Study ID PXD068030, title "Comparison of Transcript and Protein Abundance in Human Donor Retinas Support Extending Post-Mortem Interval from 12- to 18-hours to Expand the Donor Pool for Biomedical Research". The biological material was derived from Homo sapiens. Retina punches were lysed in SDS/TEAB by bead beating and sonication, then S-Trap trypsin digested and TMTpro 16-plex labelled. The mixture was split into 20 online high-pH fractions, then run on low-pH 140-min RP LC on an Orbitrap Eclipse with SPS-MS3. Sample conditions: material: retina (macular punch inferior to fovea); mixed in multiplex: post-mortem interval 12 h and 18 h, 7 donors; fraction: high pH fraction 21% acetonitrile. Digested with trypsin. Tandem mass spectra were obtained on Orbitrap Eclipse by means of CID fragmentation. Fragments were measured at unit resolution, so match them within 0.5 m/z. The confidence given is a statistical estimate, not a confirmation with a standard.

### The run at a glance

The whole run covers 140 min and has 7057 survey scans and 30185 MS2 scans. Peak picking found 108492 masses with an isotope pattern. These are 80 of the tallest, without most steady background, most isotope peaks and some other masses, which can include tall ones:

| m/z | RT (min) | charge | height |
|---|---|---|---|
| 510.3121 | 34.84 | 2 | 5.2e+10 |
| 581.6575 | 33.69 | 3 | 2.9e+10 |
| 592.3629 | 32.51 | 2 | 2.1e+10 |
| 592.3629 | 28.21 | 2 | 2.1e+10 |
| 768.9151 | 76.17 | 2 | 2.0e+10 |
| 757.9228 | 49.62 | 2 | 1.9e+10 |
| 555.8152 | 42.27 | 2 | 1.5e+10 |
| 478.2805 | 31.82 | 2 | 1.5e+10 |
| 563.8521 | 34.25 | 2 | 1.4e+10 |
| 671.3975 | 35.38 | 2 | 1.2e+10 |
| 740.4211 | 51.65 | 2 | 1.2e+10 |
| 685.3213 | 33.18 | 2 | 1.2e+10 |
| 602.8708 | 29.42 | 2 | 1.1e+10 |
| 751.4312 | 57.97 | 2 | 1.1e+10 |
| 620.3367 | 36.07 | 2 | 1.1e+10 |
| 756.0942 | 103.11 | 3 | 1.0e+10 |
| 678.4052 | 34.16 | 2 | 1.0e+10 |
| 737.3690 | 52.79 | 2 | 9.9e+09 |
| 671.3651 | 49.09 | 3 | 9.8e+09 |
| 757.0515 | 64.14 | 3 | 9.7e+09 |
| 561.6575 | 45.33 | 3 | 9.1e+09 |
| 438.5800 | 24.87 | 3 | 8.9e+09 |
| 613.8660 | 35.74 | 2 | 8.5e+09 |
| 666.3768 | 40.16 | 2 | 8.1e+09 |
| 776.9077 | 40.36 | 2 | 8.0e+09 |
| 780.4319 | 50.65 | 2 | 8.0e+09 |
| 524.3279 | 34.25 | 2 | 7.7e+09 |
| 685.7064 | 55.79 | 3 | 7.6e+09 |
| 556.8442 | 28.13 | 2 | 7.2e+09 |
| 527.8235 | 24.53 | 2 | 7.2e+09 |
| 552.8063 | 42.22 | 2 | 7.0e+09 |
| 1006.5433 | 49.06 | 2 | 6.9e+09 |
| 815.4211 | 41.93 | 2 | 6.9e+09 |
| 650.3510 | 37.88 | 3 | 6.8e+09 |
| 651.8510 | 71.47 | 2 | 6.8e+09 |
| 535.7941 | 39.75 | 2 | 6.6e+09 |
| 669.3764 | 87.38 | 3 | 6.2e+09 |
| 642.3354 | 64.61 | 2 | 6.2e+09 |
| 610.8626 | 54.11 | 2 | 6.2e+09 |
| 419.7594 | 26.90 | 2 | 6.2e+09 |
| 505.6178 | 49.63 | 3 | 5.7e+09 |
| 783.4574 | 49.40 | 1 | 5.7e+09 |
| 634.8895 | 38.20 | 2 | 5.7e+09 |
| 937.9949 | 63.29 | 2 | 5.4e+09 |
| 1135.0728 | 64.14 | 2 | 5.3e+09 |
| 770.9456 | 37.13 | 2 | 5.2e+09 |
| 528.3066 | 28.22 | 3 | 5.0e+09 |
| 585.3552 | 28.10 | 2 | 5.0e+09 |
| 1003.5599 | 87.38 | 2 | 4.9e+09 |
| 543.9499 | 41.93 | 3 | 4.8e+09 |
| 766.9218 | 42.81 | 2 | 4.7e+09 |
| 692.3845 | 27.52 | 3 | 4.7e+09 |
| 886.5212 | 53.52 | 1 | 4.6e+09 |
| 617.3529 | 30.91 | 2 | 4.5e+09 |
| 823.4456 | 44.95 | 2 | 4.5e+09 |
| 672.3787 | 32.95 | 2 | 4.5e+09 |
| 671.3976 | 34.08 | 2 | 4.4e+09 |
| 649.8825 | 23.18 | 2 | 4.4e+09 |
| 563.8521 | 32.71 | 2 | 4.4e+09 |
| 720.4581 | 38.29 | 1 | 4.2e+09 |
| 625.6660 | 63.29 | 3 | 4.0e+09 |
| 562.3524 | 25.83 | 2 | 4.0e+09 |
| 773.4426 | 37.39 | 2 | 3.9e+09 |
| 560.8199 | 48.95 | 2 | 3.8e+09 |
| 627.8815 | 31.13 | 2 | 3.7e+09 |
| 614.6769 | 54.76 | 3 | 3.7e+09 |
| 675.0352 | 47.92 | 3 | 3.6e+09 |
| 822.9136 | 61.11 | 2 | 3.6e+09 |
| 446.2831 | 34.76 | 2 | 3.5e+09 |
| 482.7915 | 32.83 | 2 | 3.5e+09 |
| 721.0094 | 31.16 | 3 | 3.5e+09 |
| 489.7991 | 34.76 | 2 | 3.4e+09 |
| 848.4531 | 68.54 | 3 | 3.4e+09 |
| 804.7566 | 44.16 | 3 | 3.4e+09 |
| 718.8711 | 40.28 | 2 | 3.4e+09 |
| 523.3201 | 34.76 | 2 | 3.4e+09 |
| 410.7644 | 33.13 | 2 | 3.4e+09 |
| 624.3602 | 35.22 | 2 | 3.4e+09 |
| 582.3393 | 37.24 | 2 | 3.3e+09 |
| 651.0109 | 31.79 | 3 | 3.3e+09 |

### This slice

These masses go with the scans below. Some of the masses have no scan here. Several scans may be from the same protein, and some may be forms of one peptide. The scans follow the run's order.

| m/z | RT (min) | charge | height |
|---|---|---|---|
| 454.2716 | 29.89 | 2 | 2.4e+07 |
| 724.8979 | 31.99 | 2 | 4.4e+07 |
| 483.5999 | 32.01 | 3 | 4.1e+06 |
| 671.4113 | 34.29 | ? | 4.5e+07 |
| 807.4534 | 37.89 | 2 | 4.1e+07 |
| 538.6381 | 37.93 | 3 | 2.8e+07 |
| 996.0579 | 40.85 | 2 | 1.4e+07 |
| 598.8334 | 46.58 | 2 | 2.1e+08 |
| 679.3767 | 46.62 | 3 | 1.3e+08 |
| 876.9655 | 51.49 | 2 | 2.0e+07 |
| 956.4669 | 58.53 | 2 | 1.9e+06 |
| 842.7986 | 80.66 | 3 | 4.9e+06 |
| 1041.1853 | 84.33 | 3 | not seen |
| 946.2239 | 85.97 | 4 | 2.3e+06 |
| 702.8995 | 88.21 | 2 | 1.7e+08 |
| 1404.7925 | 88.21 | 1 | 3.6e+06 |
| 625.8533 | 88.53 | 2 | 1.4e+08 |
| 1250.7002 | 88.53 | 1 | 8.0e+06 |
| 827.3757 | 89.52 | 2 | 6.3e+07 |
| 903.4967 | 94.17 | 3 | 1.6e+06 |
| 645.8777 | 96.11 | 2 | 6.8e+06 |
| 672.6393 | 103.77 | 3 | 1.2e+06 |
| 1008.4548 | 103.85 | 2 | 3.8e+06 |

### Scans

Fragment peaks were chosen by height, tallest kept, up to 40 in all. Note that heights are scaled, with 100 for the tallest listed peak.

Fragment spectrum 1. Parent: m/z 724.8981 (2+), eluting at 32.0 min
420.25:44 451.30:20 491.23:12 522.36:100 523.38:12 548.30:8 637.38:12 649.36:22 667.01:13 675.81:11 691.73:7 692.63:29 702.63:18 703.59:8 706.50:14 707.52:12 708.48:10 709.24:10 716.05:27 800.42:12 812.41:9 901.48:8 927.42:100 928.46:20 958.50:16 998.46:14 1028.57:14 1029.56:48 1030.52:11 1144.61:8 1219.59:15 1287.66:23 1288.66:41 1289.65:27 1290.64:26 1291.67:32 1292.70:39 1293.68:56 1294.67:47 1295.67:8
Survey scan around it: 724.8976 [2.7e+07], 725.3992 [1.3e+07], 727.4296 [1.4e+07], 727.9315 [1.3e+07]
Fragment assignments: b1 (420.25) | y1 (451.30) | b2 (491.23) | y2 (522.36) | y2 iso1 (523.38) | b3 (548.30) | y3 (637.38) | b4 (649.36) | parent-H2O^2 (716.05) | y4 (800.42) | b5 (812.41) | y5 (901.48) | b6 (927.42) | b6 iso1 (928.46) | y6 (958.50) | b7 (998.46) | y7 (1029.56) | y7 iso1 (1030.52)
Match: (+304.21)-N(+0.98)AGTYDAK(+304.21)
Conf.: confident

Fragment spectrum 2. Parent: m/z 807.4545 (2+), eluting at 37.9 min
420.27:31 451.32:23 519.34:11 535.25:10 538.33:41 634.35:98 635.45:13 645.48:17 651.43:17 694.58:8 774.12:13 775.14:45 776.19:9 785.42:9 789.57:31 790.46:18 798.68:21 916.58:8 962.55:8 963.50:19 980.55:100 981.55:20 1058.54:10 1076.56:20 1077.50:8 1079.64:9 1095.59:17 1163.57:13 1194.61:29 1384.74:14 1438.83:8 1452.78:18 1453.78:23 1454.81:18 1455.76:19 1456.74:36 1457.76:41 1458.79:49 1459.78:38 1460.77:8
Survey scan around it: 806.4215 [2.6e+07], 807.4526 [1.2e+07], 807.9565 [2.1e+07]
Fragment assignments: b1 (420.27) | y1 (451.32) | b2 (519.34) | y2 (538.33) | b3 (634.35) | b3 iso1 (635.45) | y3 (651.43) | parent-H2O^2 (798.68) | y7-H2O (962.55) | b7 (963.50) | y7 (980.55) | y7 iso1 (981.55) | b8-H2O (1058.54) | b8 (1076.56) | y8 (1095.59) | b9 (1163.57) | y9 (1194.61)
Match: (+304.21)-DVDGNGTISK(+304.21)
Conf.: confident

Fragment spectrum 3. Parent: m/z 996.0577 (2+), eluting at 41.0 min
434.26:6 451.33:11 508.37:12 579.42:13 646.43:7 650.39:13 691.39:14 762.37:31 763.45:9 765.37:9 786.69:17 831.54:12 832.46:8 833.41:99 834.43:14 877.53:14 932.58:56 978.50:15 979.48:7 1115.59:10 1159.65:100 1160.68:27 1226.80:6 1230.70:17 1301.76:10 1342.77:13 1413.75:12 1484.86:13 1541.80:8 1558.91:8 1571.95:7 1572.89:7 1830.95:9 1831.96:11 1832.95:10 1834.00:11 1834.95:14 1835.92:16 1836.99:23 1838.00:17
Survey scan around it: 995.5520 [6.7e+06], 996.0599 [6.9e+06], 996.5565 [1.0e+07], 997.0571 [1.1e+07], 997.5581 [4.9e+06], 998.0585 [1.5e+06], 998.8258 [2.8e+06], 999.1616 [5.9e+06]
Fragment assignments: y1-NH3 (434.26) | y1 (451.33) | b3 (650.39) | b4 (765.37) | y8^2 (786.69) | y5 (1226.80) | y8 (1571.95) | y8 iso1 (1572.89)
Match: (+304.21)-N(+0.98)DDDK(+304.21)LTEK(+304.21)
Conf.: doubtful

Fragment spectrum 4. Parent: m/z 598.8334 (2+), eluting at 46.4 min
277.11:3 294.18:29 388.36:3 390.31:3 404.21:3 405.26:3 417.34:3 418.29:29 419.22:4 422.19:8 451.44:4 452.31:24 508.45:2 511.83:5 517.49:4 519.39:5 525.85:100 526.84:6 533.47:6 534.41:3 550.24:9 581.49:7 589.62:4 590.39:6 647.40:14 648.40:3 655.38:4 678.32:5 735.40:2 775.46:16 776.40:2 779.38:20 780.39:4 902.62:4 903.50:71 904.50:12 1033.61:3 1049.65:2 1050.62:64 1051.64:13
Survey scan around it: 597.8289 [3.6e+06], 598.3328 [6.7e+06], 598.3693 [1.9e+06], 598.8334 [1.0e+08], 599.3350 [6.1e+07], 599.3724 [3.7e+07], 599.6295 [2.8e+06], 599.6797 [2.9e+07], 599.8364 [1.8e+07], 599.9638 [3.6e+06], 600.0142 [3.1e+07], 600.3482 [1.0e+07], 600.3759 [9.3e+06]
Fragment assignments: y2-NH3 (277.11) | y2 (294.18) | a1 (390.31) | y3-H2O (404.21) | b1 (418.29) | b1 iso1 (419.22) | y3 (422.19) | b2 (519.39) | y4 (550.24) | b3 (647.40) | b3 iso1 (648.40) | y5 (678.32) | b4 (775.46) | b4 iso1 (776.40) | y6 (779.38) | y6 iso1 (780.39) | b5 (903.50) | b5 iso1 (904.50) | b6-NH3 (1033.61) | b6 (1050.62) | b6 iso1 (1051.64)
Match: (+304.21)-ITQQQFQ
Conf.: confident

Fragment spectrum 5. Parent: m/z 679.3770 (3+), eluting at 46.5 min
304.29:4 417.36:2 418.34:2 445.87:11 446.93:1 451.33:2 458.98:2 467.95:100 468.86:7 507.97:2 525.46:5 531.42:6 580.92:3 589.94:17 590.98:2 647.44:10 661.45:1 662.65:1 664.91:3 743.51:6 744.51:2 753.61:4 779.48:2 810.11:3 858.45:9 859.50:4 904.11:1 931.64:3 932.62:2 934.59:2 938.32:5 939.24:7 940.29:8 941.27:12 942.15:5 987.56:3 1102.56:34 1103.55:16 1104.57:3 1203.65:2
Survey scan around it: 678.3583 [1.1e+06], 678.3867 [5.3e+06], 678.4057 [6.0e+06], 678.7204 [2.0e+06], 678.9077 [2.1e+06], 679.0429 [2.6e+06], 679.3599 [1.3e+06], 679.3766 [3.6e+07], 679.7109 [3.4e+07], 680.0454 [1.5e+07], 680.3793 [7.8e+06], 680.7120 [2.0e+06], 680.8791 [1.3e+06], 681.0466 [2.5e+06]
Fragment assignments: y2^2 (304.29) | y4^2 (417.36) | b1 (418.34) | y5^2 (467.95) | y6^2 (525.46) | b2 (531.42) | y7-H2O^2 (580.92) | y7^2 (589.94) | y8^2 (647.44) | b4 (743.51) | b4 iso1 (744.51) | y10^2 (753.61) | y11^2 (810.11) | b5 (858.45) | b5 iso1 (859.50) | b11^2 (931.64) | y5 (934.59) | b6 (987.56) | b7 (1102.56) | b7 iso1 (1103.55) | b8 (1203.65)
Match: (+304.21)-LLPDDEN(+0.98)TPEK(+304.21)R
Conf.: confident

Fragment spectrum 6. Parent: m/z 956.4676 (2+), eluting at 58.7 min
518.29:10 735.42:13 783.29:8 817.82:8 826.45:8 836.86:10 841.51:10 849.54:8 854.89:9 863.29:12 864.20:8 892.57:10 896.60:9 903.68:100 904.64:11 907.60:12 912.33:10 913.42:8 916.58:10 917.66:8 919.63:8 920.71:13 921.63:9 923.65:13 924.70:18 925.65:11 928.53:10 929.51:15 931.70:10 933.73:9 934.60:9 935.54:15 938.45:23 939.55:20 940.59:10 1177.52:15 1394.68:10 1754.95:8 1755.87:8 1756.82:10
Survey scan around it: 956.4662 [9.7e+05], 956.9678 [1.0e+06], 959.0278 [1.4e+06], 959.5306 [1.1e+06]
Fragment assignments: y4 (518.29) | b4 (735.42) | b5-NH3 (849.54) | b6 (923.65) | y10 (1177.52) | b10 (1394.68)
Match: (+304.21)-MALDMGNEIDTQNR
Conf.: tentative

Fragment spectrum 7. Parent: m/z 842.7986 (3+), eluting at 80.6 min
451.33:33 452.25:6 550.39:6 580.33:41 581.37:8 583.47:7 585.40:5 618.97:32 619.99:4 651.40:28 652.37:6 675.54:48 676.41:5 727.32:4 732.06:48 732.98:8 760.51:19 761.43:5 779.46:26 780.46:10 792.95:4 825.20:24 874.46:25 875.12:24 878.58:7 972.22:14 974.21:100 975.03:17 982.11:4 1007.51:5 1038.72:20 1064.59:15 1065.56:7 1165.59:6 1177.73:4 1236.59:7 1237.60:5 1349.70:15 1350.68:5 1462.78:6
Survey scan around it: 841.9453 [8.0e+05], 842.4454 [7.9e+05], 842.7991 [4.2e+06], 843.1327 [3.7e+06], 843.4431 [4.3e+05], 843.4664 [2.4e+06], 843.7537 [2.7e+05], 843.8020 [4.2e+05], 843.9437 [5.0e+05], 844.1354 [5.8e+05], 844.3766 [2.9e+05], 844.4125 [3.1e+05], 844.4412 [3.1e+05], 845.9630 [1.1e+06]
Fragment assignments: y1 (451.33) | y1 iso1 (452.25) | y2 (580.33) | y2 iso1 (581.37) | b9^2 (618.97) | y3 (651.40) | y3 iso1 (652.37) | b10^2 (675.54) | b11^2 (732.06) | b12^2 (760.51) | y4 (779.46) | y4 iso1 (780.46) | b13^2 (825.20) | b14^2 (874.46) | y5 (878.58) | b16^2 (974.21) | y6 (1007.51) | b17^2 (1038.72) | y7 (1064.59) | y7 iso1 (1065.56) | b8 (1165.59) | y8 (1177.73) | b9 (1236.59) | b9 iso1 (1237.60) | b10 (1349.70) | b10 iso1 (1350.68) | b11 (1462.78)
Match: (+304.21)-STIN(+0.98)ESDIAILGEVQAEK(+304.21)
Conf.: fairly confident

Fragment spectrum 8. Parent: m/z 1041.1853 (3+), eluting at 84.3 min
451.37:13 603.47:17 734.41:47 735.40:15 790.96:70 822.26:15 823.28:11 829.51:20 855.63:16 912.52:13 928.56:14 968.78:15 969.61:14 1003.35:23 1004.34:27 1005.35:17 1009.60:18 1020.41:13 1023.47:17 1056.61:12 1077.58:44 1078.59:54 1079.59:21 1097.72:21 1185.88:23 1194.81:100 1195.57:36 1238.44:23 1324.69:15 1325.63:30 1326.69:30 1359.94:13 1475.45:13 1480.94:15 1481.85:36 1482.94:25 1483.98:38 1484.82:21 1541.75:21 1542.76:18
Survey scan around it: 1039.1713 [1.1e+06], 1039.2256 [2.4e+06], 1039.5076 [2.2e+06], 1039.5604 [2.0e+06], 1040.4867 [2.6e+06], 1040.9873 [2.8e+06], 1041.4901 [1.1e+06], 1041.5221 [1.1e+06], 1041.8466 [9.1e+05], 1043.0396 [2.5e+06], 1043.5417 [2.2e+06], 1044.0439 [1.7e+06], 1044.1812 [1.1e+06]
Fragment assignments: b8^2 (603.47) | b4 (734.41) | b4 iso1 (735.40) | b11^2 (790.96) | y8 (829.51) | b12^2 (855.63) | b13^2 (912.52) | y9 (928.56) | b14^2 (968.78) | y10 (1056.61) | b16^2 (1097.72) | y11 or y21-H2O^2 (1185.88) | y21^2 (1194.81) | y24^2 (1359.94) | y14 (1541.75) | y14 iso1 (1542.76)
Match: (+304.21)-VTNDAREN(+0.98)EMDENLEQVSGIIGNLR
Conf.: leaning

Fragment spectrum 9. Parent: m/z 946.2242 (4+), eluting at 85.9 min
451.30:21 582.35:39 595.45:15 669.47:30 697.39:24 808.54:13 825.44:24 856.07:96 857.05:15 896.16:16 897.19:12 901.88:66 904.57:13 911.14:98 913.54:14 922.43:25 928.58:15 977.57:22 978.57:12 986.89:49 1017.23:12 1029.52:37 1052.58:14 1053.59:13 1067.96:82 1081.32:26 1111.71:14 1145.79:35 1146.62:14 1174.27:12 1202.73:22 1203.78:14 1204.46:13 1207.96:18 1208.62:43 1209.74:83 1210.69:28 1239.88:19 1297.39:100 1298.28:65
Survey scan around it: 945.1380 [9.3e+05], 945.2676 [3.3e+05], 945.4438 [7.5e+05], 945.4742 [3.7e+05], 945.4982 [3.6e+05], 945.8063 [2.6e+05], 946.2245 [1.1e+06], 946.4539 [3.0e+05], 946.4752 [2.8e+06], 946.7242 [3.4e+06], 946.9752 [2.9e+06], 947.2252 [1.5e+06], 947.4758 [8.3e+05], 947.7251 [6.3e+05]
Fragment assignments: y1 (451.30) | y2 (582.35) | y7^2 (595.45) | y14^3 (669.47) | y3 (697.39) | y4 (825.44) | b21^3 (911.14) | y5-NH3 (922.43) | b6 (977.57) | b6 iso1 (978.57) | b23^3 (986.89) | b24^3 (1029.52) | y6 (1052.58) | b16^2 (1081.32) | b17^2 (1145.79) | b18^2 (1174.27) | b19^2 (1239.88) | b20^2 (1297.39)
Match: (+304.21)-TLVMLDEQGEQLDRVEEGMN(+0.98)HINQDMK(+304.21)
Conf.: tentative
Next best: (+304.21)-TLVMLDEQ(+0.98)GEQLDRVEEGMNHINQDMK(+304.21) [doubtful]; (+304.21)-TLVMLDEQGEQ(+0.98)LDRVEEGMNHINQDMK(+304.21) [doubtful]; (+304.21)-TLVMLDEQGEQLDRVEEGMNHIN(+0.98)QDMK(+304.21) [doubtful]
The doubt is over which residue is modified.

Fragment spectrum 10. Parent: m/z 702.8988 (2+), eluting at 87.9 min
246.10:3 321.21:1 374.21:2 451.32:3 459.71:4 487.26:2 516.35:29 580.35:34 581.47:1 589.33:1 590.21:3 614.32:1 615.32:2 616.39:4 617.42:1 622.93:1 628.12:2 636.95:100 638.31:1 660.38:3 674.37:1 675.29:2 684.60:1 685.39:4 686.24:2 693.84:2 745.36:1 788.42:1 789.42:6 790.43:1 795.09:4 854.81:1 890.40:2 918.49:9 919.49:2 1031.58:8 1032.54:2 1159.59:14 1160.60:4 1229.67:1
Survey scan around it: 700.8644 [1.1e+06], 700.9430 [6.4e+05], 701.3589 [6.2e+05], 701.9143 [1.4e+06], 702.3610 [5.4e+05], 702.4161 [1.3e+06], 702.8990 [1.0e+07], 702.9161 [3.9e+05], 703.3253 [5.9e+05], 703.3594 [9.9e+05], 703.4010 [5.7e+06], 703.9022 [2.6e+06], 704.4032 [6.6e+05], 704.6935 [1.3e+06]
Fragment assignments: y2 (246.10) | y3 (374.21) | y5 (616.39) | y5 iso1 (617.42) | b3 (660.38) | b4 (789.42) | b4 iso1 (790.43) | b5 (918.49) | b5 iso1 (919.49) | b6 (1031.58) | b6 iso1 (1032.54) | b7 (1159.59) | b7 iso1 (1160.60)
Match: (+304.21)-EILEELQLN
Conf.: fairly confident

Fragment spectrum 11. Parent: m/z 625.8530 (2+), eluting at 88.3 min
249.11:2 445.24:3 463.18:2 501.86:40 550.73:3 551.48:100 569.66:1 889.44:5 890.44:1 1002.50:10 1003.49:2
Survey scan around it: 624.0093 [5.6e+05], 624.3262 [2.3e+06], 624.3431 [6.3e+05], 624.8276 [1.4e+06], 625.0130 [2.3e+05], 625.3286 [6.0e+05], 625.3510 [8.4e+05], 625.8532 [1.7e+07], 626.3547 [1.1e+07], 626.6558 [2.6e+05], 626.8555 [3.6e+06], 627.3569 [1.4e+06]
Fragment assignments: y2 (249.11) | b5 (889.44) | b5 iso1 (890.44) | b6 (1002.50) | b6 iso1 (1003.49)
Match: (+304.21)-NEVLEIVM
Conf.: fairly confident

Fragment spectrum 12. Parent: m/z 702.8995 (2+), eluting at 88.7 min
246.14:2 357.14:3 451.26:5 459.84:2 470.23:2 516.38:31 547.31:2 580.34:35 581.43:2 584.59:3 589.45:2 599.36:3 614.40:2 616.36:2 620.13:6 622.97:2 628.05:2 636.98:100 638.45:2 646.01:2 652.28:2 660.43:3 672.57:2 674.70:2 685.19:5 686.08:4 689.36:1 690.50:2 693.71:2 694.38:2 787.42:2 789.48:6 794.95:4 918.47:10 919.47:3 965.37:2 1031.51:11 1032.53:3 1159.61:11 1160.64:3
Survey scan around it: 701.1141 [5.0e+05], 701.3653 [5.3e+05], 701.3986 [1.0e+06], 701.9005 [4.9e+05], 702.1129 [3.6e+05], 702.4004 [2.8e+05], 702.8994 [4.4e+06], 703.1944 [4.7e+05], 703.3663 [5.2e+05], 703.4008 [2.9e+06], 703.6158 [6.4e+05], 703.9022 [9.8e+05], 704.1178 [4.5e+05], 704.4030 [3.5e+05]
The same precursor as scan 10. The peaks in common include scan 10's b3, b4, b5, b6, b7, y2 and y5.
Fragment assignments: y2 (246.14) | y3-NH3 (357.14) | y4-NH3 (470.23) | b2 (547.31) | y5-NH3 (599.36) | y5 (616.36) | b3 (660.43) | b4 (789.48) | b5 (918.47) | b5 iso1 (919.47) | b6 (1031.51) | b6 iso1 (1032.53) | b7 (1159.61) | b7 iso1 (1160.64)
Match: (+304.21)-EILEELQLN
Conf.: confident

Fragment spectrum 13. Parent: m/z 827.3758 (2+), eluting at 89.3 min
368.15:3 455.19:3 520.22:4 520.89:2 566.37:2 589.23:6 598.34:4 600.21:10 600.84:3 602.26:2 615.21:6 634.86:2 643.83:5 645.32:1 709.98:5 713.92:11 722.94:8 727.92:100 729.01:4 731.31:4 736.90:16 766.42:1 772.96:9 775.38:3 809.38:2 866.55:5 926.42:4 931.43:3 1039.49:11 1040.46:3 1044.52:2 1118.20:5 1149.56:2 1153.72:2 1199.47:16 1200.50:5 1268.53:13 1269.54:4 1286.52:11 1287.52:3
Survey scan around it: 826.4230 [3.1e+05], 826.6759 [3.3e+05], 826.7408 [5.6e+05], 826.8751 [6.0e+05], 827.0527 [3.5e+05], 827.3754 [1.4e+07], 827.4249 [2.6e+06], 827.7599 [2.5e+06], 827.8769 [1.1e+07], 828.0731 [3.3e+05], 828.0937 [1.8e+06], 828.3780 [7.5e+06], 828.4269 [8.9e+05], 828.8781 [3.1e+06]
Fragment assignments: y2 (368.15) | y3 (455.19) | y4 (615.21) | b5 (926.42) | b6 (1039.49) | b6 iso1 (1040.46) | b7 (1199.47) | b7 iso1 (1200.50) | b8-H2O (1268.53) | b8 (1286.52) | b8 iso1 (1287.52)
Match: (+304.21)-FSEEELC(+57.02)SWY
Conf.: fairly confident

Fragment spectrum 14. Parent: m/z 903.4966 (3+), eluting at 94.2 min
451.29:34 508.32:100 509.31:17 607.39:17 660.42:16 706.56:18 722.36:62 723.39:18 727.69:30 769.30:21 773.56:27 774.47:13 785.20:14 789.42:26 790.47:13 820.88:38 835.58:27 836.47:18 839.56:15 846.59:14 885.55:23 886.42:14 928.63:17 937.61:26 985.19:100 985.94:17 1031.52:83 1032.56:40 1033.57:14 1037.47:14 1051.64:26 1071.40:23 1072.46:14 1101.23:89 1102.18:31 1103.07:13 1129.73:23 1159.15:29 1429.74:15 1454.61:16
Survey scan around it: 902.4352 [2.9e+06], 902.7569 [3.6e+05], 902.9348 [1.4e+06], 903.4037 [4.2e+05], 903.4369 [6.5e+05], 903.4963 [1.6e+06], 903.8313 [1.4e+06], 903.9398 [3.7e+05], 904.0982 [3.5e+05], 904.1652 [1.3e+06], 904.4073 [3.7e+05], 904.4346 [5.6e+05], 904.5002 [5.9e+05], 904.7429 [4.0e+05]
Fragment assignments: y1 (451.29) | y2 (508.32) | y2 iso1 (509.31) | y3 (607.39) | b3 (660.42) | b10-H2O^2 (706.56) | y4 (722.36) | y4 iso1 (723.39) | b4 (789.42) | b4 iso1 (790.47) | y5 (835.58) | y13^2 (839.56) | b14-H2O^2 (928.63) | b14^2 (937.61) | b15-H2O^2 (985.19) | b6 (1031.52) | b6 iso1 (1032.56) | y7 (1037.47) | b16^2 (1051.64) | b17^2 (1101.23) | b18^2 (1129.73) | b10 (1429.74)
Match: (+304.21)-ELIELEPDSVIEDSIDVGK(+304.21)
Conf.: confident

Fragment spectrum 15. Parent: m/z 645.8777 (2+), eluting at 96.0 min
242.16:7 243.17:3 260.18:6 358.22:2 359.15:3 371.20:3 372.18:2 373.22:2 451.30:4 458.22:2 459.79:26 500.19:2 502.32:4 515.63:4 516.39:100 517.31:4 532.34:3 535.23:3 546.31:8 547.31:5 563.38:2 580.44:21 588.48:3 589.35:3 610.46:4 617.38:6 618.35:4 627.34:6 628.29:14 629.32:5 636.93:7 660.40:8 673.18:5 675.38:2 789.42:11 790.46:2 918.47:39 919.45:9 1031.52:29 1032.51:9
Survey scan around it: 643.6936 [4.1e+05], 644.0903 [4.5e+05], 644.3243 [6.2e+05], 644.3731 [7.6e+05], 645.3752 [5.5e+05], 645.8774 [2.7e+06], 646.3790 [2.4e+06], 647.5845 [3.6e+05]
Relative to scan 10, this peptide measures about 114.04 Da lighter. Shared peaks include scan 10's b3, b4, b5 and b6. Moved by the same mass: scan 10's y3 to 260.18 (y2 here), y5 to 502.32 (y4 here).
Fragment assignments: y2-H2O (242.16) | y2 (260.18) | y3 (373.22) | y4 (502.32) | b2 (547.31) | parent-H2O^2 (636.93) | b3 (660.40) | b4 (789.42) | b4 iso1 (790.46) | b5 (918.47) | b5 iso1 (919.45) | b6 (1031.52) | b6 iso1 (1032.51)
Match: (+304.21)-EILEELQL
Conf.: confident

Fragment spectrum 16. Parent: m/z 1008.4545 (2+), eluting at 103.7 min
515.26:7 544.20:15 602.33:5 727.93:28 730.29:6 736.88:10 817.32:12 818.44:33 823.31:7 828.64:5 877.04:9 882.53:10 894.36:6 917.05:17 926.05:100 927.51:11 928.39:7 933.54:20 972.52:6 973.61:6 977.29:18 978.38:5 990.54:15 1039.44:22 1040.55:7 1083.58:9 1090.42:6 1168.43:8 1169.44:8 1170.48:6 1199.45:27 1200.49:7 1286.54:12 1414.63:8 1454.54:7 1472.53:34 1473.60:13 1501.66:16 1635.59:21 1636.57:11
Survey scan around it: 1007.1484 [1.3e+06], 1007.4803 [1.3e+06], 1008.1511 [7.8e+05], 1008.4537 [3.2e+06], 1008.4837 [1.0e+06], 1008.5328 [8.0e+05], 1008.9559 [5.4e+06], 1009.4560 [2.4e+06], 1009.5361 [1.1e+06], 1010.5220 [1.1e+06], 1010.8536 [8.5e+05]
Against scan 13, the neutral mass is about 362.16 Da heavier. The peaks in common include scan 13's b6, b7 and b8. Shifted by that mass: scan 13's y2 to 730.29 (y5 here), y3 to 817.32 (y6 here), y4 to 977.29 (y7 here).
Fragment assignments: y4 (544.20) | y5 (730.29) | y6 (817.32) | y7 (977.29) | y7 iso1 (978.38) | b6 (1039.44) | b6 iso1 (1040.55) | y8 (1090.42) | b7 (1199.45) | b7 iso1 (1200.49) | b8 (1286.54) | b9-H2O (1454.54) | b9 (1472.53) | b9 iso1 (1473.60) | b10 (1635.59) | b10 iso1 (1636.57)
Match: (+304.21)-FSEEELC(+57.02)SWYQSF
Conf.: confident

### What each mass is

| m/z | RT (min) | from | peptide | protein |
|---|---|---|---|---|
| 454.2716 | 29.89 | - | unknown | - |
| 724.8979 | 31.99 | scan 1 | (+304.21)-N(+0.98)AGTYDAK(+304.21) | TPPP3 |
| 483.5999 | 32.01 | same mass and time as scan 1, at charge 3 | (+304.21)-N(+0.98)AGTYDAK(+304.21) | TPPP3 |
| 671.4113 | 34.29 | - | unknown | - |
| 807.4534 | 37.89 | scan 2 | (+304.21)-DVDGNGTISK(+304.21) | RCVRN |
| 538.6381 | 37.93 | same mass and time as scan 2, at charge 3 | (+304.21)-DVDGNGTISK(+304.21) | RCVRN |
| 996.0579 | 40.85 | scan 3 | (+304.21)-N(+0.98)DDDK(+304.21)LTEK(+304.21) (only a guess) | RCVRN, if the peptide is right |
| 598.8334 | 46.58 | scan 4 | (+304.21)-ITQQQFQ | RCVRN |
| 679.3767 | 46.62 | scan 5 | (+304.21)-LLPDDEN(+0.98)TPEK(+304.21)R | RCVRN |
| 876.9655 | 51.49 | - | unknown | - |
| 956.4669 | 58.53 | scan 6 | (+304.21)-MALDMGNEIDTQNR (uncertain) | SNAP25, if the peptide is right |
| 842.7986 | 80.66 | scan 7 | (+304.21)-STIN(+0.98)ESDIAILGEVQAEK(+304.21) | ABCA8 |
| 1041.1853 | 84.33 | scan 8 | (+304.21)-VTNDAREN(+0.98)EMDENLEQVSGIIGNLR (uncertain) | SNAP25, if the peptide is right |
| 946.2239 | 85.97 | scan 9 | (+304.21)-TLVMLDEQGEQLDRVEEGMN(+0.98)HINQDMK(+304.21) (only a guess) | a variant or close relative of SNAP25, if the peptide is right |
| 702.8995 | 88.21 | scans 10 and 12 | (+304.21)-EILEELQLN | RCVRN |
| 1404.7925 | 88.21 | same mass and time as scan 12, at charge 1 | (+304.21)-EILEELQLN | RCVRN |
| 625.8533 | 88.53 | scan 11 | (+304.21)-NEVLEIVM | RCVRN |
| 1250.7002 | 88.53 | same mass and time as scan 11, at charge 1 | (+304.21)-NEVLEIVM | RCVRN |
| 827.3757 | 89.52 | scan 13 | (+304.21)-FSEEELC(+57.02)SWY | RCVRN |
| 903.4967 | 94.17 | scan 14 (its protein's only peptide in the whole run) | (+304.21)-ELIELEPDSVIEDSIDVGK(+304.21) | COX10 (rests on one peptide) |
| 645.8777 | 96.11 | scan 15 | (+304.21)-EILEELQL | RCVRN |
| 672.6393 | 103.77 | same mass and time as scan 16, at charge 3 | (+304.21)-FSEEELC(+57.02)SWYQSF | RCVRN |
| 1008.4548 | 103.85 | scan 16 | (+304.21)-FSEEELC(+57.02)SWYQSF | RCVRN |

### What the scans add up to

- Scans 2, 4, 5, 10, 11, 12, 13, 15 and 16: 8 peptides of Recoverin (RCVRN, P35243). These scans cover residues 12-20, 23-35, 44-50, 110-127 and 140-151 of its 200 residues. Scan 3 may belong here too.